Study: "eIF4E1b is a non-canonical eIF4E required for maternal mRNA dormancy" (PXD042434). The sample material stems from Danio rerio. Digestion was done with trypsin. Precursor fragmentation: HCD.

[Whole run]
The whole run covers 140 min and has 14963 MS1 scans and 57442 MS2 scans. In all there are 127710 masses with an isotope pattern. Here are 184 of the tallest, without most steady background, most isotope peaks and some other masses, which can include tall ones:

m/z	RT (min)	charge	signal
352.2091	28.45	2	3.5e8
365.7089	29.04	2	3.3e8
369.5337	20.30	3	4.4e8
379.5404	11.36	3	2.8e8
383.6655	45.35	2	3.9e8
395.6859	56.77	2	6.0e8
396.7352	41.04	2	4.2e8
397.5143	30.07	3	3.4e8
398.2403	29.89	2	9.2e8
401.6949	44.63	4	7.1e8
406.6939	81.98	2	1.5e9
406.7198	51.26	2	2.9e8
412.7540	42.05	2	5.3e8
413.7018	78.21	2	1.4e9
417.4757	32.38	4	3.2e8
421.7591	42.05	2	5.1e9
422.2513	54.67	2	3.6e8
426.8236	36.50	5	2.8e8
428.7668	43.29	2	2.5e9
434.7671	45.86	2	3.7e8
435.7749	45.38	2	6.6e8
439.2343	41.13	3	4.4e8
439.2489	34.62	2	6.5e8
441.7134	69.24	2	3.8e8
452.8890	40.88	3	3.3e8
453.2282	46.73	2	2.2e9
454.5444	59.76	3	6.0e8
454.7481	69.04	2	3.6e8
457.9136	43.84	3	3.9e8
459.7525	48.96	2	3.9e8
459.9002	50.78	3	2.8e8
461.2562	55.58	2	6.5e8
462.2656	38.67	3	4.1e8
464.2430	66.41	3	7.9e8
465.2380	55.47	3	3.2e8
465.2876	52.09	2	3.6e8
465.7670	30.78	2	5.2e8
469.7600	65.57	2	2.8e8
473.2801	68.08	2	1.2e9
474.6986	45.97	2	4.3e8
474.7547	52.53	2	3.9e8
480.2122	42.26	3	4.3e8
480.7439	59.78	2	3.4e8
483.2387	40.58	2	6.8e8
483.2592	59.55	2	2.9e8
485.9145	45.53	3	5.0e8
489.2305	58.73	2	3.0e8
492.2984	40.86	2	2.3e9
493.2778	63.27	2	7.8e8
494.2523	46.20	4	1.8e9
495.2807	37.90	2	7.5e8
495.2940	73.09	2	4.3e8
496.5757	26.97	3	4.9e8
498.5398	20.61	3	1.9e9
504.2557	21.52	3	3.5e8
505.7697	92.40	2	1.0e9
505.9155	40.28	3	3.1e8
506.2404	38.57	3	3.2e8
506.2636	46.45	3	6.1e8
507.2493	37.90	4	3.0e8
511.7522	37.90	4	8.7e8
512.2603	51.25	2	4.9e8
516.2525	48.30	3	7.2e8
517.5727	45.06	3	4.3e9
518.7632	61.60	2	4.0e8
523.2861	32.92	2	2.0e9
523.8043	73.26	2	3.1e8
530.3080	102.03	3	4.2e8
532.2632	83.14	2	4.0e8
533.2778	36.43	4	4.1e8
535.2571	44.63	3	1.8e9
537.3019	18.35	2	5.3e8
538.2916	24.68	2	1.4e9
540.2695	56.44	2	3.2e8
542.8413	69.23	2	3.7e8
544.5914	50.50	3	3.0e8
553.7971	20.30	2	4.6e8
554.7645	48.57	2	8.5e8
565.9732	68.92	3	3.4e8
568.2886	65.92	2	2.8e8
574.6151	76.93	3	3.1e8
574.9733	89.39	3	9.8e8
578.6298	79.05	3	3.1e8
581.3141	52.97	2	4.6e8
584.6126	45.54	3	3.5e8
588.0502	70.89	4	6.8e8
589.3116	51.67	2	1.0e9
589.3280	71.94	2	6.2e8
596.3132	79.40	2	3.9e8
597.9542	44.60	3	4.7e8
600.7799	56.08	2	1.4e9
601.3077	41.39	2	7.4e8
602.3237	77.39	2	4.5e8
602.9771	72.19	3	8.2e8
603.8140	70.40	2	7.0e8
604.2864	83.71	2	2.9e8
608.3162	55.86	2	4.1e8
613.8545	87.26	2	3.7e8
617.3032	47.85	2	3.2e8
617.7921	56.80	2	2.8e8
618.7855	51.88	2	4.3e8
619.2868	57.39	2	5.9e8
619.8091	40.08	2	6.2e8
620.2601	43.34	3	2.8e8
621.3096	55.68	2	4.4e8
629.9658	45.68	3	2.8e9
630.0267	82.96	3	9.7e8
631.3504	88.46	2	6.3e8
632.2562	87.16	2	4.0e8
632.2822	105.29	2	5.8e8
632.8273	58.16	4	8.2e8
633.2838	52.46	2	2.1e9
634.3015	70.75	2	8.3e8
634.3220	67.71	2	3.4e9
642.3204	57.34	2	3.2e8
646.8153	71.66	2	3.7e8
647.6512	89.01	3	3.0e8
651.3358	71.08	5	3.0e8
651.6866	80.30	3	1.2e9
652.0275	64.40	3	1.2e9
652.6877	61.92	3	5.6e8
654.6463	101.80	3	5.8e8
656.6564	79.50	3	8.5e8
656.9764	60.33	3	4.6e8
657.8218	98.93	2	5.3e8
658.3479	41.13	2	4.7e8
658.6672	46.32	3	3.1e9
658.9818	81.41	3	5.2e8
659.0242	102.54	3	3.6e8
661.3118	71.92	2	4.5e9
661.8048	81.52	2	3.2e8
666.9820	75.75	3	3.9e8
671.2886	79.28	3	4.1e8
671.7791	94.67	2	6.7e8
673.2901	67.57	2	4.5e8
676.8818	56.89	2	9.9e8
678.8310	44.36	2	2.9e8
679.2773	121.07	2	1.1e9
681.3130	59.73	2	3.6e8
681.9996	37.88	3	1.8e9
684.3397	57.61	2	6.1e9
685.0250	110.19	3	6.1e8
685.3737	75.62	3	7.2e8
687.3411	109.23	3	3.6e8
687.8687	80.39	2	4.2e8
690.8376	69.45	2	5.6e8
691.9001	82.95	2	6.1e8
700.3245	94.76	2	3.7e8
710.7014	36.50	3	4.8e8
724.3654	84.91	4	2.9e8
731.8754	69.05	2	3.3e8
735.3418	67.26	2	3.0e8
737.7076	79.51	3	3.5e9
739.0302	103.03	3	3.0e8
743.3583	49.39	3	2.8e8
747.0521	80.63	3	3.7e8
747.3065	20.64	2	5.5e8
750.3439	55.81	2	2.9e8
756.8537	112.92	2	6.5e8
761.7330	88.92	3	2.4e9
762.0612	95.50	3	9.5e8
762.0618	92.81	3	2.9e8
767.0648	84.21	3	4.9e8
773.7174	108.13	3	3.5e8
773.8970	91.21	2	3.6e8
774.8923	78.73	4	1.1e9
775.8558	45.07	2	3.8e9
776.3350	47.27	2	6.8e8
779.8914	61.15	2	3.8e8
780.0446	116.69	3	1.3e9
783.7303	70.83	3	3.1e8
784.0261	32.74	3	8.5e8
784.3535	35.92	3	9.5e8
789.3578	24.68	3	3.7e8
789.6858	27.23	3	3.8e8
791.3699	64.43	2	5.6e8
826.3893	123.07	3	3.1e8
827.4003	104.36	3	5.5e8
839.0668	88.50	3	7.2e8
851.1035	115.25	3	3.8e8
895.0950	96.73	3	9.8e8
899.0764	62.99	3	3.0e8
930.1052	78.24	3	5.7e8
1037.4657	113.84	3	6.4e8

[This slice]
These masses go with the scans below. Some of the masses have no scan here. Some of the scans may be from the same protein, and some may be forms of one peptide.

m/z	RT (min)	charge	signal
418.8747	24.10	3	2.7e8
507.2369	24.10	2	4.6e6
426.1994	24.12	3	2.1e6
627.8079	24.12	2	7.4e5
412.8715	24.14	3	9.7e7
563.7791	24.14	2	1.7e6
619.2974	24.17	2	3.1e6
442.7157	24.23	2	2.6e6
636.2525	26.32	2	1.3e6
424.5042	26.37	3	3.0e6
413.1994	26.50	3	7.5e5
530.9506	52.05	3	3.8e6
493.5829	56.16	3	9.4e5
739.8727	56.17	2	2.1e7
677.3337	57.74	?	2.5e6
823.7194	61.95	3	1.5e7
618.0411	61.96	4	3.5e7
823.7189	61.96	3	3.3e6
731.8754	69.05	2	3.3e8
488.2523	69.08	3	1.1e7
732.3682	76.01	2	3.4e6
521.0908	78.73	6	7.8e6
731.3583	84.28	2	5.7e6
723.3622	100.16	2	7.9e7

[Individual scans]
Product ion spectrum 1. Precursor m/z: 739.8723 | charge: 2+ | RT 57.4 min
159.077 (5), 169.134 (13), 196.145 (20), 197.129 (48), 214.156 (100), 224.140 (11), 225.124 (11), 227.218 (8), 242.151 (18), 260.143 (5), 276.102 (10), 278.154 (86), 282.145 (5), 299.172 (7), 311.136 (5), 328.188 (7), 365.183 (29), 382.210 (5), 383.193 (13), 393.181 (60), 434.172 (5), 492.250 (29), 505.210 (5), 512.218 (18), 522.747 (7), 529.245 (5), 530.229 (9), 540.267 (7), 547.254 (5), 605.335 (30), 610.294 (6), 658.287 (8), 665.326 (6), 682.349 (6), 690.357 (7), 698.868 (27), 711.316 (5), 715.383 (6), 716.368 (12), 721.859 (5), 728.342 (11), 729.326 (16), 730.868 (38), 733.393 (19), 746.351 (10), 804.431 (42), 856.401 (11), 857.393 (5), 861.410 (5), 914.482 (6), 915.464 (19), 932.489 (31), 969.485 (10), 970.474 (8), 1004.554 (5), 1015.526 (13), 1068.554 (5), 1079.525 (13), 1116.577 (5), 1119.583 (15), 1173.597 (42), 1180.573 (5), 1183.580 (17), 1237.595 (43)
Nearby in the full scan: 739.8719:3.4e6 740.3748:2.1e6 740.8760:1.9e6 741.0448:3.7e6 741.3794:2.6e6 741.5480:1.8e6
Putative peptide: QIGTM(ox)QAQLVDMK - very strong
Matched peaks:
214.156: a2+
278.154: y2+
393.181: y3+
1237.595: y11+
1173.597: y11-CH4SO+
804.431: y7+
730.868: parent-H2O++
932.489: y8+
605.335: y5+
492.250: y4+
733.393: y6+
915.464: y8-NH3+
242.151: b2+
1183.580: b11-H2O+
729.326: b7-NH3+
1015.526: y9-CH4SO+
1079.525: y9+
383.193: b4-NH3+
716.368: y6-NH3+
224.140: b2-H2O+
728.342: b7-H2O+
856.401: b8-H2O+
225.124: b2-NH3+
746.351: b7+
969.485: b9-H2O+
276.102: int. M(ox)Q
530.229: b5-NH3+
970.474: b9-NH3+
658.287: b6-NH3+
328.188: int. LVD
299.172: b3+
540.267: y9++
715.383: y6-H2O+
682.349: b7-CH4SO+
610.294: y11-H2O++
914.482: y8-H2O+
1068.554: b10-H2O+
1116.577: y10-CH4SO+
260.143: y2-H2O+
547.254: b5+
857.393: b8-NH3+
382.210: b4-H2O+
1180.573: y10+
159.077: int. GT
282.145: b3-NH3+
434.172: int. GTM(ox)Q
529.245: b5-H2O+

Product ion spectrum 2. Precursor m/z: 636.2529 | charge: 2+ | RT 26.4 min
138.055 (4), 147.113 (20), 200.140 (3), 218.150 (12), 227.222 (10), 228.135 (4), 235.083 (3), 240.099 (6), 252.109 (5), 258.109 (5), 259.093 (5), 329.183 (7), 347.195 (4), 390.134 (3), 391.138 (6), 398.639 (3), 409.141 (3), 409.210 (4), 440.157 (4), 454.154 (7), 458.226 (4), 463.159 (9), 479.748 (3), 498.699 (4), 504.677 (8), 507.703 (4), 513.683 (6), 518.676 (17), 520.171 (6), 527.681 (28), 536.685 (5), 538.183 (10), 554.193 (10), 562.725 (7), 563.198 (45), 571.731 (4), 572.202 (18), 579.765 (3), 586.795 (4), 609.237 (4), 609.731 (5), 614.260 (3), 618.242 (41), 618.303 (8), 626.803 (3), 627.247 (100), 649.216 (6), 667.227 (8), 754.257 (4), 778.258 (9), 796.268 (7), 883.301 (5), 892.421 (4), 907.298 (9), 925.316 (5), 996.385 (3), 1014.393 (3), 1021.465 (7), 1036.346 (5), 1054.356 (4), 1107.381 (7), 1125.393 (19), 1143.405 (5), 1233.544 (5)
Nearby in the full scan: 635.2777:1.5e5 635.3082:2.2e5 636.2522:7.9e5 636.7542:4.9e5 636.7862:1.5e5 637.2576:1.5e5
Putative peptide: EQLEEEEEAK and a calcium ion in place of two protons (+37.947 Da), position not fixed by the fragments - strong
Matched peaks:
627.247: parent-H2O++
147.113: y1+
1125.393: b9+
218.150: y2+
538.183: b4+
907.298: b7-H2O+
778.258: b6-H2O+
667.227: b5+
562.725: y9-H2O++
796.268: b6+
329.183: y3-H2O+
1107.381: b9-H2O+
520.171: b4-H2O+
240.099: b2-H2O+
649.216: b5-H2O+
258.109: b2+
1036.346: b8-H2O+
259.093: int. EE
883.301: y7-H2O+
925.316: b7+
507.703: y8++
458.226: y4-H2O+
347.195: y3+
498.699: y8-H2O++
571.731: y9++
1054.356: b8+
1014.393: y8+
200.140: y2-H2O+
409.141: int. QLE(ca)
996.385: y8-H2O+

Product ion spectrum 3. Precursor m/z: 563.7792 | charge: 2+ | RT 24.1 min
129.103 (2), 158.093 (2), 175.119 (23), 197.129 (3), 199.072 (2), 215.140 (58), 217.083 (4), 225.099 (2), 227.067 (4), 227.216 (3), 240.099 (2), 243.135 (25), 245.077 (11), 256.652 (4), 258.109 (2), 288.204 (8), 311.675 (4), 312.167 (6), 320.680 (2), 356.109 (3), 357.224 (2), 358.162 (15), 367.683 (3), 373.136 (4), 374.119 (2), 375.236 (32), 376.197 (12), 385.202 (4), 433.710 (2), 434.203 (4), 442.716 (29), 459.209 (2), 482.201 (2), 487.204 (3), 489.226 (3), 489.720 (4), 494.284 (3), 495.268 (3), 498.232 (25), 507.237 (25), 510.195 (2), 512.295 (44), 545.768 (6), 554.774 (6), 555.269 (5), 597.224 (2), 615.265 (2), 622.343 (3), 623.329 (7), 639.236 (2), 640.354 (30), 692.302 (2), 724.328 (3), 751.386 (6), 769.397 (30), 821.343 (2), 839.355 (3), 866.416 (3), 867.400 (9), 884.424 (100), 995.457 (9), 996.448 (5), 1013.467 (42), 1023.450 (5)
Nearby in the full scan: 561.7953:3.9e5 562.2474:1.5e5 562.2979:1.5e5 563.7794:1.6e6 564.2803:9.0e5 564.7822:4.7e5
Putative peptide: LEDEQHSLR - very strong
Matched peaks:
884.424: y7+
215.140: a2+
512.295: y4+
1013.467: y8+
375.236: y3+
640.354: y5+
769.397: y6+
442.716: y7++
498.232: y8-H2O++
507.237: y8++
243.135: b2+
175.119: y1+
358.162: b3+
376.197: y6-H2O++
245.077: int. ED
995.457: y8-H2O+
867.400: y7-NH3+
288.204: y2+
623.329: y5-NH3+
751.386: y6-H2O+
554.774: parent-H2O++
312.167: y5-NH3++
996.448: y8-NH3+
555.269: parent-NH3++
256.652: y4++
385.202: y6++
217.083: int. ED-CO
434.203: y7-NH3++
227.067: int. ED-H2O
311.675: y5-H2O++
373.136: int. DEQ
487.204: b4+
866.416: y7-H2O+
495.268: y4-NH3+
622.343: y5-H2O+
839.355: b7+
356.109: int. EDE-H2O
494.284: y4-H2O+
433.710: y7-H2O++
821.343: b7-H2O+
320.680: y5++
510.195: int. DEQH
240.099: int. EQ-H2O
374.119: int. EDE
258.109: int. EQ
158.093: y1-NH3+
615.265: b5+
225.099: int. HS
482.201: int. EQHS
357.224: y3-H2O+
459.209: a4+

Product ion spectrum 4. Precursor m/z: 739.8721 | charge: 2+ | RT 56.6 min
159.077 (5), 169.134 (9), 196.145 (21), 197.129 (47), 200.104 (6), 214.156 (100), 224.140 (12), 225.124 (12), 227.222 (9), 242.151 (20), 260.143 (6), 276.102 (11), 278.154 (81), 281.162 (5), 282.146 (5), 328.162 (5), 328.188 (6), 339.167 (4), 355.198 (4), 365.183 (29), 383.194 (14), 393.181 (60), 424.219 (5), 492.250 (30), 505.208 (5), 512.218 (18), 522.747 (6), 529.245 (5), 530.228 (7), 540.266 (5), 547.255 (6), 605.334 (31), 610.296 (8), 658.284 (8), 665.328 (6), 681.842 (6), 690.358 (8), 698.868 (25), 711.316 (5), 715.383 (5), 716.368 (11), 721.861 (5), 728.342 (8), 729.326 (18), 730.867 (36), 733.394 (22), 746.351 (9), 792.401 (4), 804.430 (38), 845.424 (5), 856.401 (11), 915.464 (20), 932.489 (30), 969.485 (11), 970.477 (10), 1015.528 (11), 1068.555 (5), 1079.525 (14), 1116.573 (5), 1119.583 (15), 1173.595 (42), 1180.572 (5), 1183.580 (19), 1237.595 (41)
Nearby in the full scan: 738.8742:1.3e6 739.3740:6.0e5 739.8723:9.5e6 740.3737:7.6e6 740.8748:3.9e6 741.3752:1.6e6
Same precursor as scan 1. Recurring here: scan 1's y5+, y6+, y7+, y8+, y9+, y9++, y10+ and y11+.
Putative peptide: QIGTM(ox)QAQLVDMK - very strong
Matched peaks:
214.156: a2+
278.154: y2+
393.181: y3+
1173.595: y11-CH4SO+
1237.595: y11+
804.430: y7+
730.867: parent-H2O++
605.334: y5+
932.489: y8+
492.250: y4+
733.394: y6+
915.464: y8-NH3+
242.151: b2+
1183.580: b11-H2O+
729.326: b7-NH3+
1079.525: y9+
383.194: b4-NH3+
225.124: b2-NH3+
224.140: b2-H2O+
716.368: y6-NH3+
856.401: b8-H2O+
969.485: b9-H2O+
1015.528: y9-CH4SO+
276.102: int. M(ox)Q
970.477: b9-NH3+
746.351: b7+
658.284: b6-NH3+
610.296: y11-H2O++
728.342: b7-H2O+
530.228: b5-NH3+
328.188: int. LVD
260.143: y2-H2O+
547.255: b5+
200.104: int. QA
1068.555: b10-H2O+
281.162: b3-H2O+
529.245: b5-H2O+
1180.572: y10+
540.266: y9++
328.162: int. QAQ
715.383: y6-H2O+
282.146: b3-NH3+
159.077: int. GT
1116.573: y10-CH4SO+

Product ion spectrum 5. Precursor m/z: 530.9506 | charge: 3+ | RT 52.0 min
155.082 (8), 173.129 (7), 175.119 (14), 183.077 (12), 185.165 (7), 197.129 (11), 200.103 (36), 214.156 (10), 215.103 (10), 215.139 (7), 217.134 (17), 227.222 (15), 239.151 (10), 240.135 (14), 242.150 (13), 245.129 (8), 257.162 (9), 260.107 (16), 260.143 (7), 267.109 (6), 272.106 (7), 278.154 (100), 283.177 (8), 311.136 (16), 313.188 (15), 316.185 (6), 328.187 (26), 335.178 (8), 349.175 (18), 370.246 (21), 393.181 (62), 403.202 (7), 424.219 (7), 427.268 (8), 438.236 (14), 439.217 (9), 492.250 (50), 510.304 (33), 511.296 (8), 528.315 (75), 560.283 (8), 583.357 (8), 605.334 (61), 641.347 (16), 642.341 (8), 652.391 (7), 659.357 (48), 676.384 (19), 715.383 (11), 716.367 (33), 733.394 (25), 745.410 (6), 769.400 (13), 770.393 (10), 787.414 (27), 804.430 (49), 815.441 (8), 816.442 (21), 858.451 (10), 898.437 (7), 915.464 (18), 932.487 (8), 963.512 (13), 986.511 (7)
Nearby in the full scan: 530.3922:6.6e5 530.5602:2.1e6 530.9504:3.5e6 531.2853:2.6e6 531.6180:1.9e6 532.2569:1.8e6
Compared with scan 1, the neutral mass is about 112.10 Da heavier. The peaks in common include that scan's y2+, y3+, y4+, y5+, y6+, y7+ and y8+. Moved by the same mass: that scan's b5+ to 659.357 (b6+ here), b7+ to 858.451 (b8+ here).
Putative peptide: KQIGTMQAQLVDMK - very strong
Matched peaks:
278.154: y2+
528.315: b5+
393.181: y3+
605.334: y5+
492.250: y4+
804.430: y7+
659.357: b6+
200.103: int. QA
716.367: y6-NH3+
510.304: b5-H2O+
787.414: b7+
328.187: int. LVD
733.394: y6+
370.246: b3+
915.464: y8-NH3+
641.347: b6-H2O+
260.107: int. MQ
313.188: int. AQL
240.135: b2-NH3+
769.400: b7-H2O+
242.150: int. QI
715.383: y6-H2O+
858.451: b8+
239.151: b2-H2O+
770.393: b7-NH3+
214.156: int. QI-CO
215.103: int. VD
257.162: b2+
427.268: b4+
932.487: y8+
986.511: b9+
260.143: y2-H2O+
403.202: int. IGTM

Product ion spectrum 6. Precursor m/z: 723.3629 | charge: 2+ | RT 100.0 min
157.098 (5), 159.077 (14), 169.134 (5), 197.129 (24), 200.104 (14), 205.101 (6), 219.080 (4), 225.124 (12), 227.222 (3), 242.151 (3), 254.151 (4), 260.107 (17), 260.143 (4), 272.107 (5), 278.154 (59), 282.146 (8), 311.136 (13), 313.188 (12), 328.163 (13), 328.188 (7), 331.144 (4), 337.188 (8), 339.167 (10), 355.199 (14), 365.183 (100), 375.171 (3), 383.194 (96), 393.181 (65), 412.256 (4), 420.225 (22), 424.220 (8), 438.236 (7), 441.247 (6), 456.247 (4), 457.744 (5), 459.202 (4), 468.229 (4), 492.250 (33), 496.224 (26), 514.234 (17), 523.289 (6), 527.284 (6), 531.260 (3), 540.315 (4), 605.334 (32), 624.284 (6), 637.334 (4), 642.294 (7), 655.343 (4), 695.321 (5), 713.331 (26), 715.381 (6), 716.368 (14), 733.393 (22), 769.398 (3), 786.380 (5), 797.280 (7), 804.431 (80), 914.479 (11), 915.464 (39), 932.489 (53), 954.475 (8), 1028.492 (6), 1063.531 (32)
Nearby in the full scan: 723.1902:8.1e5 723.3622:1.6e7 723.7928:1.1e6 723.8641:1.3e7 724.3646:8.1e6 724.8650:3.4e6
Against scan 4, the neutral mass is about 33.02 Da lighter. Recurring here: that scan's y2+, y3+, y4+, y5+, y6+, y7+ and y8+. Moved by the same mass: scan 4's b5+ to 514.234, b7+ to 713.331.
Putative peptide: (pyro)-QIGTMQAQLVDMK - very strong
Matched peaks:
365.183: b4-H2O+
383.194: b4+
804.431: y7+
393.181: y3+
278.154: y2+
932.489: y8+
915.464: y8-NH3+
492.250: y4+
1063.531: y9+
605.334: y5+
713.331: b7+
496.224: b5-H2O+
197.129: a2+
733.393: y6+
514.234: b5+
260.107: int. MQ
716.368: y6-NH3+
355.199: a4+
200.104: int. QA
159.077: int. GT
328.163: int. QAQ
313.188: int. AQL
225.124: b2+
914.479: y8-H2O+
954.475: b9+
282.146: b3+
642.294: b6+
328.188: int. LVD
715.381: y6-H2O+
441.247: int. QAQL
624.284: b6-H2O+
695.321: b7-H2O+
457.744: y8-H2O++
260.143: y2-H2O+
456.247: int. QLVD
331.144: int. MQA
459.202: int. MQAQ
412.256: int. AQLV
254.151: a3+
242.151: int. QL
375.171: y3-H2O+

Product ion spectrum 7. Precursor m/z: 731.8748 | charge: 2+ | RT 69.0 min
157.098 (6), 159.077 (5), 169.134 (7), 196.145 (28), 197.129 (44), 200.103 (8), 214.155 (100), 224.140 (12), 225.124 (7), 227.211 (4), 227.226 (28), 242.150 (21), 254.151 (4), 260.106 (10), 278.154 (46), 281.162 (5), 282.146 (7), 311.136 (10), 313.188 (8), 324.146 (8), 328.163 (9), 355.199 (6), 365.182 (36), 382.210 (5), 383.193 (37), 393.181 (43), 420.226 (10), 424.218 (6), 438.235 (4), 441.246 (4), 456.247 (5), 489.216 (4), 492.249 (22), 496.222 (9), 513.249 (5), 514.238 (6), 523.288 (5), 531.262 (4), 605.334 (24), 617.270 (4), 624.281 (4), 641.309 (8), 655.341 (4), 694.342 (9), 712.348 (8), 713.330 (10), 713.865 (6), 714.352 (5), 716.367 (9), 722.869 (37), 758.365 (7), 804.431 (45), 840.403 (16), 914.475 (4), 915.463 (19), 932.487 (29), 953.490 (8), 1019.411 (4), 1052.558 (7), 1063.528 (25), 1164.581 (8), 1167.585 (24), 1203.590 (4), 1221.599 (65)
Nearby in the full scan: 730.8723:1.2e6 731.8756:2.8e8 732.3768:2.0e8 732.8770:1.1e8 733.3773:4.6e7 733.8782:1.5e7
Compared with scan 4, this peptide measures about 15.99 Da lighter. Shared peaks include scan 4's b2+, y2+, y3+, y4+, y5+, y7+ and y8+. Shifted by that mass: scan 4's b5+ to 531.262, y9+ to 1063.528, y10+ to 1164.581, y11+ to 1221.599.
Putative peptide: QIGTMQAQLVDMK - very strong
Matched peaks:
214.155: a2+
1221.599: y11+
278.154: y2+
804.431: y7+
393.181: y3+
383.193: b4-NH3+
722.869: parent-H2O++
932.487: y8+
1063.528: y9+
1167.585: b11-H2O+
605.334: y5+
492.249: y4+
242.150: b2+
915.463: y8-NH3+
840.403: b8-H2O+
224.140: b2-H2O+
260.106: int. MQ
713.330: b7-NH3+
716.367: y6-NH3+
328.163: int. QAQ
641.309: b6-H2O+
200.103: int. QA
712.348: b7-H2O+
953.490: b9-H2O+
1164.581: y10+
313.188: int. AQL
225.124: b2-NH3+
1052.558: b10-H2O+
282.146: b3-NH3+
514.238: b5-NH3+
456.247: int. QLVD
281.162: b3-H2O+
382.210: b4-H2O+
513.249: b5-H2O+
159.077: int. GT
914.475: y8-H2O+
1203.590: y11-H2O+
531.262: b5+
441.246: int. QAQL

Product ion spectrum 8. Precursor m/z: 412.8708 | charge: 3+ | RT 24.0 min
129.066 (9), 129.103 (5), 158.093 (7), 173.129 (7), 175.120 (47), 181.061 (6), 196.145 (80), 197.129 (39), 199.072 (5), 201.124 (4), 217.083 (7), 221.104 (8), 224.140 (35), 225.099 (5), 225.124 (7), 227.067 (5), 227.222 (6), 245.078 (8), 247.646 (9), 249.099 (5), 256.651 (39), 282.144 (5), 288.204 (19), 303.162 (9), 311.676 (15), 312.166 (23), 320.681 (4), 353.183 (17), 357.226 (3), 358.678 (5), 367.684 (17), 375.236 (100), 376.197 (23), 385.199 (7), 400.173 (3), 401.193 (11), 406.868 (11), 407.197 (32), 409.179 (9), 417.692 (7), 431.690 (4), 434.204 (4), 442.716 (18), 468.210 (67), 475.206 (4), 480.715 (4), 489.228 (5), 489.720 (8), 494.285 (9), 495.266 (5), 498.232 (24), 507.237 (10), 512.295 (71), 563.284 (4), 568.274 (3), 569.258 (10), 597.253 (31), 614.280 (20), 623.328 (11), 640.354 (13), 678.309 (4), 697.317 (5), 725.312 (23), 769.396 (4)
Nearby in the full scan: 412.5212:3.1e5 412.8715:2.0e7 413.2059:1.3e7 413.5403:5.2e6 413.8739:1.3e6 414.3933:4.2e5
Against scan 3, the neutral mass is about 110.05 Da heavier. The two peak together, so the shorter may have broken off the longer in the ion source. The peaks in common include scan 3's y3+, y4+, y4++, y5+, y5++, y6+, y6++ and y7++. Moved by the same mass: scan 3's b2+ to 353.183 (b3+ here), b3+ to 468.210 (b4+ here), b4+ to 597.253 (b5+ here), b5+ to 725.312 (b6+ here).
Putative peptide: QLE(-h2o)DEQHSLR - strong
Matched peaks:
375.236: y3+
512.295: y4+
468.210: b4+
175.120: y1+
256.651: y4++
224.140: b2-H2O+
407.197: parent-NH3+++
597.253: b5+
498.232: y8++
312.166: y5-NH3++
376.197: y6-H2O++
725.312: b6+
288.204: y2+
442.716: y7++
353.183: b3+
311.676: y5-H2O++
640.354: y5+
623.328: y5-NH3+
406.868: parent-H2O+++
569.258: a5+
494.285: y4-H2O+
247.646: y4-H2O++
489.720: y8-NH3++
245.078: int. DE
225.124: b2-NH3+
385.199: y6++
158.093: y1-NH3+
173.129: int. SL-CO
217.083: int. DE-CO
227.067: int. E(-h2o)D
199.072: int. E(-h2o)D-CO
495.266: y4-NH3+
697.317: a6+
225.099: int. HS
489.228: y8-H2O++
769.396: y6+
431.690: b7++
475.206: b8++
201.124: int. SL
320.681: y5++
434.204: y7-NH3++
357.226: y3-H2O+

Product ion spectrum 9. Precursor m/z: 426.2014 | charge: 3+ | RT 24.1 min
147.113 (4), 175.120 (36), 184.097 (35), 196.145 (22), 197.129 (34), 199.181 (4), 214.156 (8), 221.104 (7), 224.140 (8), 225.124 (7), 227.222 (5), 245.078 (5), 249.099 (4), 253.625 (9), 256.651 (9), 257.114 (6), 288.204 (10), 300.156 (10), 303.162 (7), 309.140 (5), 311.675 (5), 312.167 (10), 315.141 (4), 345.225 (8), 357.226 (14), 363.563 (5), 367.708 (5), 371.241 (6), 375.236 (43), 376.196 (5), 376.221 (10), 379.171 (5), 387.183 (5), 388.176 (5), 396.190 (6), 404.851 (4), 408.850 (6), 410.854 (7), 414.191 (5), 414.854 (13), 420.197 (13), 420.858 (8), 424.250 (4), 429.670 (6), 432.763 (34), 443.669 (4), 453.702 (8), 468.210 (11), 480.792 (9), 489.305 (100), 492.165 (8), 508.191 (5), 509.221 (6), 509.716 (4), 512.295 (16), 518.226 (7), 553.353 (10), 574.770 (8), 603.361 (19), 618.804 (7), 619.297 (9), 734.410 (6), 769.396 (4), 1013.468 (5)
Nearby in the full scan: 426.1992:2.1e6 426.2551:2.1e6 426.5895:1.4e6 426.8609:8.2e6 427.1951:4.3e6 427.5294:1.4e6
Against scan 8, this peptide measures about 39.99 Da heavier. Recurring here: that scan's y1+, y2+, y3+, y4+, y4++ and y6+. Shifted by that mass, divided by the ion's charge: scan 8's y8++ to 518.226.
Putative peptide: QLEDEQHSLR and a sodium ion in place of a proton (+21.982 Da), position not fixed by the fragments - strong
Matched peaks:
375.236: y3+
175.120: y1+
512.295: y4+
357.226: y3-H2O+
420.197: parent-H2O+++
312.167: y5-NH3++
288.204: y2+
256.651: y4++
224.140: b2-H2O+
214.156: a2+
574.770: y9++
518.226: y8++
225.124: b2-NH3+
509.221: y8-H2O++
311.675: y5-H2O++
376.196: y6-H2O++
769.396: y6+
509.716: y8-NH3++

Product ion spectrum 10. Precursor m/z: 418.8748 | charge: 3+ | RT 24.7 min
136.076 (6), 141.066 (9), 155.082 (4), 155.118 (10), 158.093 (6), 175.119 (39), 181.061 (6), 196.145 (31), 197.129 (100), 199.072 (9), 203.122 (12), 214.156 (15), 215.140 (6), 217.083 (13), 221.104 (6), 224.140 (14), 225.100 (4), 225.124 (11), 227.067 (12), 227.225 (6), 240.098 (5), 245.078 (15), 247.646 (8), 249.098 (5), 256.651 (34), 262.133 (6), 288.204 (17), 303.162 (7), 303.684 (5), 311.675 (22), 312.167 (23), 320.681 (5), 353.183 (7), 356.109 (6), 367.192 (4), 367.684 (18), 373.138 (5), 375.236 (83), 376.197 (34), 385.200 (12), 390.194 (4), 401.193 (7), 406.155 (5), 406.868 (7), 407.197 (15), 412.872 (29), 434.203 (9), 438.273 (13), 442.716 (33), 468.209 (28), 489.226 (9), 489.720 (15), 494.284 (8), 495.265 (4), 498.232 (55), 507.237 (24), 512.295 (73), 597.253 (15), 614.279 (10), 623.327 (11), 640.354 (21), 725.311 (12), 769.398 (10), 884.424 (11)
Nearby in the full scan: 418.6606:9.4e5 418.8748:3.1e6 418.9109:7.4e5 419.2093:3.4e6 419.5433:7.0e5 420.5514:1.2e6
Compared with scan 8, the neutral mass is about 18.01 Da heavier. Shared peaks include that scan's y3+, y4+, y4++, y5+, y5++, y6+, y6++ and y7++. Moved by the same mass, divided by the ion's charge: that scan's y8++ to 507.237.
Putative peptide: QLEDEQHSLR - very strong
Matched peaks:
375.236: y3+
512.295: y4+
498.232: y8-H2O++
175.119: y1+
376.197: y6-H2O++
256.651: y4++
442.716: y7++
412.872: parent-H2O+++
468.209: b4-H2O+
507.237: y8++
312.167: y5-NH3++
311.675: y5-H2O++
640.354: y5+
288.204: y2+
597.253: b5-H2O+
214.156: a2+
245.078: int. ED
224.140: b2-H2O+
217.083: int. ED-CO
385.200: y6++
227.067: int. ED-H2O
725.311: b6-H2O+
225.124: b2-NH3+
884.424: y7+
623.327: y5-NH3+
769.398: y6+
434.203: y7-NH3++
247.646: y4-H2O++
494.284: y4-H2O+
353.183: b3-H2O+
158.093: y1-NH3+
373.138: int. DEQ
320.681: y5++
225.100: int. HS
495.265: y4-NH3+

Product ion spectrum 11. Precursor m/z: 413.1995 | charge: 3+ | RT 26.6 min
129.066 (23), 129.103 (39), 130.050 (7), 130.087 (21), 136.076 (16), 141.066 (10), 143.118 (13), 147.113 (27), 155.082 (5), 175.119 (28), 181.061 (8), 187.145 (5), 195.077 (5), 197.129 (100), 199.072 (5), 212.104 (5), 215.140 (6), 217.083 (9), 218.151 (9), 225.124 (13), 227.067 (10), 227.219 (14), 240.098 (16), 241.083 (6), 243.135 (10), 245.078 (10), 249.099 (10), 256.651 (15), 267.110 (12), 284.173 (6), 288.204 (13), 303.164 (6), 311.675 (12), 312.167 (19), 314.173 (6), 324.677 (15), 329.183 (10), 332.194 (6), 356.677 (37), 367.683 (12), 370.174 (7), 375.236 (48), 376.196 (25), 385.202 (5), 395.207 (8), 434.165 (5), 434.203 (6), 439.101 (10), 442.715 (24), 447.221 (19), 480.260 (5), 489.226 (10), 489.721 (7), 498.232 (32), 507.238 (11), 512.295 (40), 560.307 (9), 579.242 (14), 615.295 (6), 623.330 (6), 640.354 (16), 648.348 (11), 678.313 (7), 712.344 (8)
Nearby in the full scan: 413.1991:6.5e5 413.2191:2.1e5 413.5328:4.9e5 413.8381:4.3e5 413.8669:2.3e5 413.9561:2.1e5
Against scan 10, the neutral mass is about 17.03 Da lighter. Recurring here: that scan's y2+, y3+, y4+, y4++, y5+, y6++, y7++ and y8++.
Putative peptide: (pyro)-QLEDEQHSLR - very strong
Matched peaks:
197.129: a2+
375.236: y3+
512.295: y4+
498.232: y8-H2O++
175.119: y1+
376.196: y6-H2O++
442.715: y7++
312.167: y5-NH3++
640.354: y5+
256.651: y4++
225.124: b2+
288.204: y2+
311.675: y5-H2O++
507.238: y8++
243.135: int. LE
245.078: int. ED
227.067: int. ED-H2O
217.083: int. ED-CO
434.203: y7-NH3++
623.330: y5-NH3+
215.140: int. LE-CO
385.202: y6++

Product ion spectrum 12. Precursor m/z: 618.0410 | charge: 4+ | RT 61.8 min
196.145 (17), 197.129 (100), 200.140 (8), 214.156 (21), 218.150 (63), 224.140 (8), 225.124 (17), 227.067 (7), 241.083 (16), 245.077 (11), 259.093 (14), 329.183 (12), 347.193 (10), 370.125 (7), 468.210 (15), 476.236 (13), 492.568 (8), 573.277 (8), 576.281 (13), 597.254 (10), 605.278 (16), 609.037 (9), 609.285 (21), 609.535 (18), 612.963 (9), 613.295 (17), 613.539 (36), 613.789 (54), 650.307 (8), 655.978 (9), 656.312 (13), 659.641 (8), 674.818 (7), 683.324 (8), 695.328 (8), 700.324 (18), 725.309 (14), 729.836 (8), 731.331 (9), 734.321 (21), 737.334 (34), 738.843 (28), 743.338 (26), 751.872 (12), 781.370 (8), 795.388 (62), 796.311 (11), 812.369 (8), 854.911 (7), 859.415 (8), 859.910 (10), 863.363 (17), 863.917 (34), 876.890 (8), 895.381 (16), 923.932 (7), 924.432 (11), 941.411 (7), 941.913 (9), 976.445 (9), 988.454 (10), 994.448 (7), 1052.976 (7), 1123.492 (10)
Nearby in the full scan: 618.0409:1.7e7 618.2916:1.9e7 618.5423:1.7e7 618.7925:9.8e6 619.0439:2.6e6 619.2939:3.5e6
Putative peptide: QLEDEQHSLREQLEEEEEAK - very strong
Matched peaks:
218.150: y2+
795.388: y13++
613.789: parent-NH3++++
613.539: parent-H2O++++
863.917: y14++
738.843: b12-NH3++
743.338: y18+++
214.156: a2+
734.321: y6+
700.324: y17+++
863.363: y7+
225.124: b2-NH3+
605.278: y5+
241.083: int. EE-H2O
468.210: b4-H2O+
259.093: int. EE
725.309: b6-H2O+
576.281: y14+++
476.236: y4+
751.872: y12++
329.183: y3-H2O+
245.077: int. ED
924.432: b15-NH3++
988.454: b16-H2O++
347.193: y3+
859.910: b14-NH3++
597.254: b5-H2O+
976.445: y8+
200.140: y2-H2O+
695.328: y11++
224.140: b2-H2O+
683.324: b11++
859.415: b14-H2O++
674.818: b11-NH3++
227.067: int. ED-H2O
1052.976: b17-H2O++
923.932: b15-H2O++
854.911: y14-H2O++

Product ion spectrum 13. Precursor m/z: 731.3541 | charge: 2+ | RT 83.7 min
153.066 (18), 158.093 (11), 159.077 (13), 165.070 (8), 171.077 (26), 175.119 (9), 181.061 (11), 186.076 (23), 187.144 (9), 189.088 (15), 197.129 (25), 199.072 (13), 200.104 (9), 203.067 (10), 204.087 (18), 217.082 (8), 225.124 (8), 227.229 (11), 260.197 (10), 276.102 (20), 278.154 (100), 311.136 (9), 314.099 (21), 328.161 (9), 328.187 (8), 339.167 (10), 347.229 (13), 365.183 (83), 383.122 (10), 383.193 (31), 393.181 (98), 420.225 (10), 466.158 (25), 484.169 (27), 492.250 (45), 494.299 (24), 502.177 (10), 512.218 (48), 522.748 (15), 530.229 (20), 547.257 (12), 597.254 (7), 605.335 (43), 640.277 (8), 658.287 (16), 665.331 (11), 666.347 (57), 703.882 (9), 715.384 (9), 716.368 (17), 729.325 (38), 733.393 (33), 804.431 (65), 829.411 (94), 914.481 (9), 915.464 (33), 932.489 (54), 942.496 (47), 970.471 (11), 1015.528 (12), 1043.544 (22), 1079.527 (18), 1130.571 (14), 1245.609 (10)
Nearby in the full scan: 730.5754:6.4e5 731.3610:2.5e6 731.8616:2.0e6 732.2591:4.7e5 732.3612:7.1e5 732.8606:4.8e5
Compared with scan 6, the neutral mass is about 15.98 Da heavier. Recurring here: that scan's b4+, y2+, y3+, y4+, y5+, y6+, y7+ and y8+. Moved by the same mass: that scan's b5+ to 530.229, b6+ to 658.287, b7+ to 729.325, b9+ to 970.471, y9+ to 1079.527.
Putative peptide: (pyro)-QIGTM(ox)QAQLVDMK - strong
Matched peaks:
278.154: y2+
393.181: y3+
365.183: b4-H2O+
804.431: y7+
932.489: y8+
512.218: b5-H2O+
492.250: y4+
605.335: y5+
729.325: b7+
733.393: y6+
915.464: y8-NH3+
383.193: b4+
197.129: a2+
276.102: int. M(ox)Q
530.229: b5+
1079.527: y9+
716.368: y6-NH3+
658.287: b6+
159.077: int. GT
1015.528: y9-CH4SO+
665.331: b7-CH4SO+
970.471: b9+
914.481: y8-H2O+
200.104: int. QA
715.384: y6-H2O+
328.161: int. QAQ
225.124: b2+
328.187: int. LVD
640.277: b6-H2O+

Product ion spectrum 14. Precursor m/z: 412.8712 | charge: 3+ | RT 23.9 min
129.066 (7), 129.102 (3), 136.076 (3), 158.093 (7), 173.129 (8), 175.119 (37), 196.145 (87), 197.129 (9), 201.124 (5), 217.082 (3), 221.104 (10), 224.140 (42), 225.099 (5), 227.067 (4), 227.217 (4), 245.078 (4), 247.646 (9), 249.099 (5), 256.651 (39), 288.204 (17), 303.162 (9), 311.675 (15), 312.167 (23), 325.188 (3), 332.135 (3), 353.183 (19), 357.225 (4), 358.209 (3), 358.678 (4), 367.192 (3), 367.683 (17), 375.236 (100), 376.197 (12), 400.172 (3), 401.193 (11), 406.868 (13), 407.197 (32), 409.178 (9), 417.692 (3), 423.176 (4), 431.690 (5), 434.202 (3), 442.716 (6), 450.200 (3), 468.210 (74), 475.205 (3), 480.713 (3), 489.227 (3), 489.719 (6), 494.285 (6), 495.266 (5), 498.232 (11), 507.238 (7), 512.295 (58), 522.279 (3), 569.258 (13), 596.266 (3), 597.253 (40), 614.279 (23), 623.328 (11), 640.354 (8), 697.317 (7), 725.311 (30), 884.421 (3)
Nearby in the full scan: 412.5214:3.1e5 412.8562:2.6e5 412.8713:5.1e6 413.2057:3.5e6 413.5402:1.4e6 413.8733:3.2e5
Same precursor as scan 8 and at about the same time. Recurring here: scan 8's y1+, y2+, y3+, y4+, y4++, y5+, y7++ and y8++.
Putative peptide: QLE(-h2o)DEQHSLR - strong
Matched peaks:
375.236: y3+
468.210: b4+
512.295: y4+
224.140: b2-H2O+
597.253: b5+
256.651: y4++
175.119: y1+
407.197: parent-NH3+++
725.311: b6+
312.167: y5-NH3++
353.183: b3+
288.204: y2+
311.675: y5-H2O++
569.258: a5+
406.868: parent-H2O+++
376.197: y6-H2O++
623.328: y5-NH3+
498.232: y8++
247.646: y4-H2O++
173.129: int. SL-CO
640.354: y5+
697.317: a6+
158.093: y1-NH3+
494.285: y4-H2O+
489.719: y8-NH3++
442.716: y7++
225.099: int. HS
431.690: b7++
495.266: y4-NH3+
201.124: int. SL
423.176: b7-NH3++
357.225: y3-H2O+
245.078: int. DE
227.067: int. E(-h2o)D
475.205: b8++
489.227: y8-H2O++
217.082: int. DE-CO
358.209: y3-NH3+
434.202: y7-NH3++
450.200: b4-H2O+
325.188: a3+
884.421: y7+

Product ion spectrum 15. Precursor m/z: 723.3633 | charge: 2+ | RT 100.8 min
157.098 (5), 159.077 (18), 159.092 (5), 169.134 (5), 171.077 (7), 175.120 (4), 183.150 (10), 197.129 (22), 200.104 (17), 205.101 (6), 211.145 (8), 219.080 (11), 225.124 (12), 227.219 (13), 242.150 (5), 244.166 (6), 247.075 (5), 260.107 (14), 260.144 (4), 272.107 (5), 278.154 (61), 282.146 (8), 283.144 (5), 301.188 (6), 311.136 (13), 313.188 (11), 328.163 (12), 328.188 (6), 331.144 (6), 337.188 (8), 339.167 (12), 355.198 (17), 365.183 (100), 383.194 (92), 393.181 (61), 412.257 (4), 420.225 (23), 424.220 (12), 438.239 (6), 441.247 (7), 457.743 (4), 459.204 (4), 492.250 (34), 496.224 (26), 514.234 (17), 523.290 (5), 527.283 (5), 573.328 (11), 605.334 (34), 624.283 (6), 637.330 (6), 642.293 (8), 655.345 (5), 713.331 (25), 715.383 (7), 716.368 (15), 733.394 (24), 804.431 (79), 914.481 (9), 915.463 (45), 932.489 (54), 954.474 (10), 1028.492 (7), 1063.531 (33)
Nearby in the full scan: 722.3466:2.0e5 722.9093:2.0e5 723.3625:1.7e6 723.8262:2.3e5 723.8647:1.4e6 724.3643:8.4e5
Same precursor as scan 6. Recurring here: scan 6's y2+, y3+, y4+, y5+, y6+, y7+, y8+ and y9+.
Putative peptide: (pyro)-QIGTMQAQLVDMK - very strong
Matched peaks:
365.183: b4-H2O+
383.194: b4+
804.431: y7+
278.154: y2+
393.181: y3+
932.489: y8+
915.463: y8-NH3+
492.250: y4+
605.334: y5+
1063.531: y9+
496.224: b5-H2O+
713.331: b7+
733.394: y6+
197.129: a2+
159.077: int. GT
355.198: a4+
514.234: b5+
200.104: int. QA
716.368: y6-NH3+
260.107: int. MQ
225.124: b2+
328.163: int. QAQ
219.080: int. DM-CO
313.188: int. AQL
954.474: b9+
914.481: y8-H2O+
642.293: b6+
282.146: b3+
715.383: y6-H2O+
441.247: int. QAQL
328.188: int. LVD
624.283: b6-H2O+
331.144: int. MQA
247.075: int. DM
242.150: int. QL
412.257: int. AQLV
459.204: int. MQAQ
260.144: y2-H2O+
457.743: y8-H2O++

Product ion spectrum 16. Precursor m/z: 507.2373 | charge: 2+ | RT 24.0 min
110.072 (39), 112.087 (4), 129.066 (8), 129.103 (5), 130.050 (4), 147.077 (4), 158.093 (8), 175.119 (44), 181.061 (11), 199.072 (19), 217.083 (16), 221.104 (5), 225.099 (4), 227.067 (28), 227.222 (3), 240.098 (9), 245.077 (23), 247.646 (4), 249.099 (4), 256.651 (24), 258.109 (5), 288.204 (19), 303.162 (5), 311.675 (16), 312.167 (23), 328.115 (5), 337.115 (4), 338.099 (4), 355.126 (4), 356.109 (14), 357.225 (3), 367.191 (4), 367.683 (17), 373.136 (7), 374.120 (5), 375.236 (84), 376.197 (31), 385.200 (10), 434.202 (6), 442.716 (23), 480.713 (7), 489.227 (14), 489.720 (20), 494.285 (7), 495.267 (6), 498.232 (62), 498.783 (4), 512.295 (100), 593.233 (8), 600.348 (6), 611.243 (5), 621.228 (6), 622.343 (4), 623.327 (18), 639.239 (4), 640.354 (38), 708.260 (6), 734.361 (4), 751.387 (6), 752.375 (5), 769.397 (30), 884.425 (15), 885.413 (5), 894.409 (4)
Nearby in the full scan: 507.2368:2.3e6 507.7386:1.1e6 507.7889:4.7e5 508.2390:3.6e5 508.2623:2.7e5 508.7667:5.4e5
Relative to scan 3, this peptide measures about 113.08 Da lighter. Shared peaks include that scan's y3+, y4+, y4++, y5+, y6+, y6++, y7+ and y7++. Shifted by that mass: scan 3's b3+ to 245.077 (b2+ here), b4+ to 374.120 (b3+ here).
Putative peptide: EDEQHSLR - very strong
Matched peaks:
512.295: y4+
375.236: y3+
498.232: parent-H2O++
175.119: y1+
110.072: immonium H
640.354: y5+
376.197: y6-H2O++
769.397: y6+
227.067: b2-H2O+
256.651: y4++
245.077: b2+
442.716: y7++
312.167: y5-NH3++
288.204: y2+
623.327: y5-NH3+
217.083: a2+
311.675: y5-H2O++
884.425: y7+
356.109: b3-H2O+
385.200: y6++
240.098: int. EQ-H2O
158.093: y1-NH3+
494.285: y4-H2O+
373.136: int. DEQ
621.228: b5-H2O+
708.260: b6-H2O+
434.202: y7-NH3++
751.387: y6-H2O+
495.267: y4-NH3+
374.120: b3+
611.243: a5+
258.109: int. EQ
752.375: y6-NH3+
622.343: y5-H2O+
225.099: int. HS
639.239: b5+
247.646: y4-H2O++
112.087: immonium R-NH3
355.126: b6-NH3++
357.225: y3-H2O+

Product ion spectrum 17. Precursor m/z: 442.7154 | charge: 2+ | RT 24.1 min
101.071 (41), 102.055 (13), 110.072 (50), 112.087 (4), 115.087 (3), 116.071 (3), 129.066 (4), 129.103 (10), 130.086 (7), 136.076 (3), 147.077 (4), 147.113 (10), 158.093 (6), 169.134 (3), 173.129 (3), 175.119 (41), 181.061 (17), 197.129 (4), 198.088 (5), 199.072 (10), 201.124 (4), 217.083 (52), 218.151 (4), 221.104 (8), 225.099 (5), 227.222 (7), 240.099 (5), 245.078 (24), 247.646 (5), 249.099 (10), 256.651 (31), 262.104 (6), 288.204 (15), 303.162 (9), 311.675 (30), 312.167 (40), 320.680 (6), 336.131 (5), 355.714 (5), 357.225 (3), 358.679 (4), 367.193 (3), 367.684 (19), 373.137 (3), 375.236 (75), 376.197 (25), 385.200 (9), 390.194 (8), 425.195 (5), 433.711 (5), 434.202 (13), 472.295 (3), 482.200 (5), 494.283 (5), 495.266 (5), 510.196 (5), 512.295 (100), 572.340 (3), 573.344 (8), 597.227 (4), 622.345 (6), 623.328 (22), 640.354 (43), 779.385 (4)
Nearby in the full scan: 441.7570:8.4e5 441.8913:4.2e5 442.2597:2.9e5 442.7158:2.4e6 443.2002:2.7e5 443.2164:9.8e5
Against scan 16, this peptide measures about 129.04 Da lighter. Recurring here: that scan's y1+, y2+, y3+, y4+, y4++, y5+ and y6++. Moved by the same mass: that scan's b3+ to 245.078 (b2+ here), b5+ to 510.196 (b4+ here).
Putative peptide: DEQHSLR - very strong
Matched peaks:
512.295: y4+
375.236: y3+
217.083: a2+
110.072: immonium H
640.354: y5+
101.071: immonium Q
175.119: y1+
312.167: y5-NH3++
256.651: y4++
311.675: y5-H2O++
376.197: y6-H2O++
245.078: b2+
623.328: y5-NH3+
288.204: y2+
434.202: parent-NH3++
102.055: immonium E
385.200: y6++
622.345: y5-H2O+
158.093: y1-NH3+
320.680: y5++
495.266: y4-NH3+
494.283: y4-H2O+
482.200: a4+
247.646: y4-H2O++
433.711: parent-H2O++
225.099: int. HS
510.196: b4+
201.124: int. SL
597.227: b5+
112.087: immonium R-NH3
373.137: b3+
173.129: int. SL-CO
357.225: y3-H2O+

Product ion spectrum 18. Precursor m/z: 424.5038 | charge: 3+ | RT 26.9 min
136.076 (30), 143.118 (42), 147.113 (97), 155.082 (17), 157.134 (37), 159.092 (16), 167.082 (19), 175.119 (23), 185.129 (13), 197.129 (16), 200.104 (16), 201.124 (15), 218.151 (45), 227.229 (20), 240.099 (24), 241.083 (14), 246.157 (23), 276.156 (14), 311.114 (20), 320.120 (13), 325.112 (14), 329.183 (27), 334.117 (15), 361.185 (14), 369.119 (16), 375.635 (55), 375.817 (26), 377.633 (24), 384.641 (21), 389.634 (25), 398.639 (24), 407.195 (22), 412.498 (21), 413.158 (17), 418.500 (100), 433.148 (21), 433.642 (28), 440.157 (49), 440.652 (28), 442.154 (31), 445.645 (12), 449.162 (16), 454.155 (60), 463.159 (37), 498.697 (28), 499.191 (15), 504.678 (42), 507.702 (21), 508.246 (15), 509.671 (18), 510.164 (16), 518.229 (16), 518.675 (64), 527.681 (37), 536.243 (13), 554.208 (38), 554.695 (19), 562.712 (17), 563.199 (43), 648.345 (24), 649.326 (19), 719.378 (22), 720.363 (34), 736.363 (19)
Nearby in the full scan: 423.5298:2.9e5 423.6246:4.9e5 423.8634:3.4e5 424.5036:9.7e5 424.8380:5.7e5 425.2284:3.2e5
Putative peptide: no confident match

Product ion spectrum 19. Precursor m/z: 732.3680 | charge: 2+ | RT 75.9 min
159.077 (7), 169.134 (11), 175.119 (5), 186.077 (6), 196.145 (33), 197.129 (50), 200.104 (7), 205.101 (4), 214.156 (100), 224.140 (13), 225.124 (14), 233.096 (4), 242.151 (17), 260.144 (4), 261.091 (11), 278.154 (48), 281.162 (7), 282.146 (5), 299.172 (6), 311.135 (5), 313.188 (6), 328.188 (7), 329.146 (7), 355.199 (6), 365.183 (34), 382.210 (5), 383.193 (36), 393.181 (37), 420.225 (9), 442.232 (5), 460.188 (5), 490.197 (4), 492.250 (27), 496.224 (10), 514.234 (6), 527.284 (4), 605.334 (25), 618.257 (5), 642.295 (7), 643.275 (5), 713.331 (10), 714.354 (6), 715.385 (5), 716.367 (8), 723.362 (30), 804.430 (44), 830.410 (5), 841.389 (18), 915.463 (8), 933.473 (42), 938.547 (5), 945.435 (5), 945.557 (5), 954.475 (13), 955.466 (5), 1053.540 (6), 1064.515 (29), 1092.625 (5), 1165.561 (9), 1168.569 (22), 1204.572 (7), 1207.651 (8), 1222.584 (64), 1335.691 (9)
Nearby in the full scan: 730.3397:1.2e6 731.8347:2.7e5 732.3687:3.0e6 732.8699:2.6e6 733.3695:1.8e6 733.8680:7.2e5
Compared with scan 7, the neutral mass is about 0.99 Da heavier. Shared peaks include scan 7's b2+, y2+, y3+, y4+, y5+ and y7+. Shifted by that mass: that scan's y8+ to 933.473, y9+ to 1064.515, y10+ to 1165.561, y11+ to 1222.584.
Putative peptide: QIGTMQ(deam)AQLVDMK - very strong
Matched peaks:
214.156: a2+
1222.584: y11+
278.154: y2+
804.430: y7+
933.473: y8+
393.181: y3+
383.193: b4-NH3+
723.362: parent-H2O++
1064.515: y9+
492.250: y4+
605.334: y5+
1168.569: b11-H2O+
841.389: b8-H2O+
242.151: b2+
225.124: b2-NH3+
224.140: b2-H2O+
954.475: b9-H2O+
261.091: int. MQ(deam)
713.331: b7-H2O+
1165.561: y10+
915.463: y8-H2O+
716.367: y6-NH3+
200.104: int. AQ
328.188: int. LVD
159.077: int. GT
281.162: b3-H2O+
642.295: b6-H2O+
1204.572: y11-H2O+
329.146: int. Q(deam)AQ
514.234: b5-NH3+
1053.540: b10-H2O+
299.172: b3+
313.188: int. AQL
643.275: b6-NH3+
382.210: b4-H2O+
442.232: int. Q(deam)AQL
460.188: int. MQ(deam)AQ
282.146: b3-NH3+
955.466: b9-NH3+
715.385: y6-H2O+
233.096: int. TM
205.101: int. TM-CO
260.144: y2-H2O+

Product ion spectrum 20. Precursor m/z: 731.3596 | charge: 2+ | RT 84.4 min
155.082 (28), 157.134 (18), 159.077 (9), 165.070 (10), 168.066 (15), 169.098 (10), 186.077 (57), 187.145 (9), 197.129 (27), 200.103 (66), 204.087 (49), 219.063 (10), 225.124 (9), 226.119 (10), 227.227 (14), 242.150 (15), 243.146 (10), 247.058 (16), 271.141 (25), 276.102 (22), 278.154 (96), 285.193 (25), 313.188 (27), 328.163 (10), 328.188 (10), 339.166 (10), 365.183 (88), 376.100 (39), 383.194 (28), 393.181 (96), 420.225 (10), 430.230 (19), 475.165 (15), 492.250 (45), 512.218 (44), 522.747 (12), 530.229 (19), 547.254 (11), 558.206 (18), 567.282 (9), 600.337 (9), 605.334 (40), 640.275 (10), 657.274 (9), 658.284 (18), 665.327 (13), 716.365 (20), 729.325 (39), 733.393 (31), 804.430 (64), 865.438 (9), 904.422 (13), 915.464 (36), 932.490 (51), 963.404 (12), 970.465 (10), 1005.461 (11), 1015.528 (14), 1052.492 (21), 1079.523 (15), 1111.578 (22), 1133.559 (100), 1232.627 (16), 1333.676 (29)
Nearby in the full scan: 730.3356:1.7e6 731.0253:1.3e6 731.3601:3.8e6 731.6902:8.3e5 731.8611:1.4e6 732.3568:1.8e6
The same precursor as scan 13. Recurring here: scan 13's y2+, y3+, y4+, y5+, y6+, y7+, y8+ and y9+.
Putative peptide: (pyro)-QIGTM(ox)QAQLVDMK - very strong
Matched peaks:
278.154: y2+
393.181: y3+
365.183: b4-H2O+
200.103: int. QA
804.430: y7+
932.490: y8+
492.250: y4+
512.218: b5-H2O+
605.334: y5+
729.325: b7+
915.464: y8-NH3+
733.393: y6+
383.194: b4+
313.188: int. AQL
197.129: a2+
276.102: int. M(ox)Q
716.365: y6-NH3+
530.229: b5+
658.284: b6+
242.150: int. QL
1079.523: y9+
1015.528: y9-CH4SO+
665.327: b7-CH4SO+
970.465: b9+
328.163: int. QAQ
640.275: b6-H2O+
328.188: int. LVD
225.124: b2+
159.077: int. GT

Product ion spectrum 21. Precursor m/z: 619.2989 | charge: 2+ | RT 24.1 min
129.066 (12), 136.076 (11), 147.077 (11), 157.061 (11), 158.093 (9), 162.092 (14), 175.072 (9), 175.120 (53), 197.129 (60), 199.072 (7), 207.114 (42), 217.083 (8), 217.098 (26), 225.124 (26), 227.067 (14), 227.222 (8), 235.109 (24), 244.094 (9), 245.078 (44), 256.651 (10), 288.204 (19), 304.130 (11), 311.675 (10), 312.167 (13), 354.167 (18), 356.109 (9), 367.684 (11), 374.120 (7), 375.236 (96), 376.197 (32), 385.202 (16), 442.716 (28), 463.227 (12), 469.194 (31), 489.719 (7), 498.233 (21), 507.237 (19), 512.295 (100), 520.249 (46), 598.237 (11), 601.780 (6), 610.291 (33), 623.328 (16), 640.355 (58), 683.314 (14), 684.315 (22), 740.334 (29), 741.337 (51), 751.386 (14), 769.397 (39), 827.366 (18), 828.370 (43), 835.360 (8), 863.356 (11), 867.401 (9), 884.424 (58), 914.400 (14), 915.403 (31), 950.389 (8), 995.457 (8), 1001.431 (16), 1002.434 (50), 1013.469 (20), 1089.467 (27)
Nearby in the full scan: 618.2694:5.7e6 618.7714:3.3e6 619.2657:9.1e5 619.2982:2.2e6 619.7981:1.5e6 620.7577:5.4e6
The same neutral mass as scan 11, at another charge, but 2 min earlier. Recurring here: scan 11's y1+, y2+, y3+, y4+, y5+, y6++, y7++ and y8++.
Putative peptide: (pyro)-QLEDEQHSLR - strong
Matched peaks:
512.295: y4+
375.236: y3+
197.129: a2+
884.424: y7+
640.355: y5+
175.120: y1+
245.078: int. ED
207.114: b2-H2O+
769.397: y6+
610.291: parent-H2O++
376.197: y6-H2O++
469.194: b4+
442.716: y7++
225.124: b2+
498.233: y8-H2O++
1013.469: y8+
288.204: y2+
507.237: y8++
354.167: b3+
385.202: y6++
623.328: y5-NH3+
751.386: y6-H2O+
227.067: int. ED-H2O
312.167: y5-NH3++
598.237: b5+
863.356: b7+
311.675: y5-H2O++
158.093: y1-NH3+
867.401: y7-NH3+
356.109: int. EDE-H2O
950.389: b8+
835.360: a7+
217.083: int. ED-CO
995.457: y8-H2O+
374.120: int. EDE
Another precursor seems to contribute: FSSSSGYGGGSSR, 2+, precursor 618.27. Ions: b2+ 235.109, y5+ 463.227, y6+ 520.249, y7+ 683.314, y8+ 740.334, y9+ 827.366, y10+ 914.400, y11+ 1001.431

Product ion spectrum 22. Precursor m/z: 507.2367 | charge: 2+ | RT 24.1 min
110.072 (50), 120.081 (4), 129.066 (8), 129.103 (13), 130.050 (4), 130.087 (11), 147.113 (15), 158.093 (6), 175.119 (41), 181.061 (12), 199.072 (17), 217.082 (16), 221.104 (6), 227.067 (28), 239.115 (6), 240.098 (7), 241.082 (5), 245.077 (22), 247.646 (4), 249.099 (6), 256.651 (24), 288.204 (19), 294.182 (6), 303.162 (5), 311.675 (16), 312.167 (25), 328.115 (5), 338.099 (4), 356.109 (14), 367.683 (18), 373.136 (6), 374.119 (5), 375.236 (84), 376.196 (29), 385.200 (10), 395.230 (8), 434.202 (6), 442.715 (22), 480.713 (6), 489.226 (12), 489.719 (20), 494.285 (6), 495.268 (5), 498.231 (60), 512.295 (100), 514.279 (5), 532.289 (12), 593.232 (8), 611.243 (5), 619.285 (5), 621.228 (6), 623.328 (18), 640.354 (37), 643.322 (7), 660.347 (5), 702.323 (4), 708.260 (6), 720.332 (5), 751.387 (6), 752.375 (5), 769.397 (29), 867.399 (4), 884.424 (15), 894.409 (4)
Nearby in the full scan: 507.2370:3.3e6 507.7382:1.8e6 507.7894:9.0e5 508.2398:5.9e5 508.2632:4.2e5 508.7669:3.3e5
The same precursor as scan 16 and at about the same time. Shared peaks include that scan's y3+, y4+, y4++, y5+, y6+, y6++, y7+ and y7++.
Putative peptide: EDEQHSLR - very strong
Matched peaks:
512.295: y4+
375.236: y3+
498.231: parent-H2O++
110.072: immonium H
175.119: y1+
640.354: y5+
376.196: y6-H2O++
769.397: y6+
227.067: b2-H2O+
312.167: y5-NH3++
256.651: y4++
245.077: b2+
442.715: y7++
288.204: y2+
623.328: y5-NH3+
311.675: y5-H2O++
217.082: a2+
884.424: y7+
356.109: b3-H2O+
385.200: y6++
434.202: y7-NH3++
708.260: b6-H2O+
373.136: int. DEQ
621.228: b5-H2O+
158.093: y1-NH3+
494.285: y4-H2O+
751.387: y6-H2O+
495.268: y4-NH3+
374.119: b3+
752.375: y6-NH3+
867.399: y7-NH3+
247.646: y4-H2O++

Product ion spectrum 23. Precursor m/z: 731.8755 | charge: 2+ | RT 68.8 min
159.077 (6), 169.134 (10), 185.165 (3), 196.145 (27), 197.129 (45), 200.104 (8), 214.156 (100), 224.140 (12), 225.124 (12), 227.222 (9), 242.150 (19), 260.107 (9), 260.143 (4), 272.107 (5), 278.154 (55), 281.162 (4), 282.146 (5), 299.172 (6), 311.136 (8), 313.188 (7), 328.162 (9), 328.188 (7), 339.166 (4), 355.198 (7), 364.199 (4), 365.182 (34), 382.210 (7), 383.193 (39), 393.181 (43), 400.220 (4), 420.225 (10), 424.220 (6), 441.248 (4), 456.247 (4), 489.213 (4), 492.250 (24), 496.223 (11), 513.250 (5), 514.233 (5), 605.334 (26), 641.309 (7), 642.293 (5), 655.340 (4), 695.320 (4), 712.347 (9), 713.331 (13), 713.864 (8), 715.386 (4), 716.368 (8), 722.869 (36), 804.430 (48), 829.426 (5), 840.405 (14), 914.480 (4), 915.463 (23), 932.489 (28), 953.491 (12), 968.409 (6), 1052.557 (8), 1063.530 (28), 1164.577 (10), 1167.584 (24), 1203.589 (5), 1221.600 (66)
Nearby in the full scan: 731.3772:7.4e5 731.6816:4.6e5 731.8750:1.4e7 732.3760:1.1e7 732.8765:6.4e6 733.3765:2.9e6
Same precursor as scan 7 and at about the same time. Shared peaks include scan 7's y3+, y4+, y5+, y7+, y8+, y9+, y10+ and y11+.
Putative peptide: QIGTMQAQLVDMK - very strong
Matched peaks:
214.156: a2+
1221.600: y11+
278.154: y2+
804.430: y7+
393.181: y3+
383.193: b4-NH3+
722.869: parent-H2O++
932.489: y8+
1063.530: y9+
605.334: y5+
1167.584: b11-H2O+
492.250: y4+
915.463: y8-NH3+
242.150: b2+
840.405: b8-H2O+
713.331: b7-NH3+
225.124: b2-NH3+
224.140: b2-H2O+
953.491: b9-H2O+
1164.577: y10+
260.107: int. MQ
712.347: b7-H2O+
328.162: int. QAQ
200.104: int. QA
716.368: y6-NH3+
1052.557: b10-H2O+
382.210: b4-H2O+
641.309: b6-H2O+
328.188: int. LVD
313.188: int. AQL
299.172: b3+
159.077: int. GT
1203.589: y11-H2O+
514.233: b5-NH3+
642.293: b6-NH3+
513.250: b5-H2O+
282.146: b3-NH3+
400.220: b4+
715.386: y6-H2O+
281.162: b3-H2O+
914.480: y8-H2O+
260.143: y2-H2O+
456.247: int. QLVD
441.248: int. QAQL

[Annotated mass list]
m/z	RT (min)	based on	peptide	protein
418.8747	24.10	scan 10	QLEDEQHSLR	myh9b
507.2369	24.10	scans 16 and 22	EDEQHSLR	myh9b
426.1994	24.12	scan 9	QLEDEQHSLR plus a sodium ion in place of a proton (+21.982 Da), site not determined	myh9b
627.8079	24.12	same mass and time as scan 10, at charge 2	QLEDEQHSLR	myh9b
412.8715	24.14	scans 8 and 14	QLE(-h2o)DEQHSLR	myh9b
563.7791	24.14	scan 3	LEDEQHSLR	myh9b
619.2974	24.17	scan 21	(pyro)-QLEDEQHSLR	myh9b
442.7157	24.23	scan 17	DEQHSLR	myh9b
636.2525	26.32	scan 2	EQLEEEEEAK with a calcium ion in place of two protons (+37.947 Da); the site is not settled	myh9b
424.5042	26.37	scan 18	no label	-
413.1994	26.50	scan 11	(pyro)-QLEDEQHSLR	myh9b
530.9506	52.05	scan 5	KQIGTMQAQLVDMK	myh9b
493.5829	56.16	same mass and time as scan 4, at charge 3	QIGTM(ox)QAQLVDMK	myh9b
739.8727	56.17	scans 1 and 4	QIGTM(ox)QAQLVDMK	myh9b
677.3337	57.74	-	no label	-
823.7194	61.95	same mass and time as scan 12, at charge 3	QLEDEQHSLREQLEEEEEAK	myh9b
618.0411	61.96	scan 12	QLEDEQHSLREQLEEEEEAK	myh9b
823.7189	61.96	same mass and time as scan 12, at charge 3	QLEDEQHSLREQLEEEEEAK	myh9b
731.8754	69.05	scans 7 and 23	QIGTMQAQLVDMK	myh9b
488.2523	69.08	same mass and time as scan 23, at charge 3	QIGTMQAQLVDMK	myh9b
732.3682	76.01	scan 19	QIGTMQ(deam)AQLVDMK	myh9b
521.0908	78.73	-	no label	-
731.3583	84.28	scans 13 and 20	(pyro)-QIGTM(ox)QAQLVDMK	myh9b
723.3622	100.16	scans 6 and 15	(pyro)-QIGTMQAQLVDMK	myh9b

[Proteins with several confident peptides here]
- Scans 1, 2, 3, 4, 5, 6, 7, 8, 9, 10, 11, 12, 13, 14, 15, 16, 17, 19, 20, 21, 22 and 23: 8 peptides of Myosin-9 isoform X1 (myh9b, A0AC58J082). These scans cover residues 1336-1355 and 1360-1373 of its 1960 residues.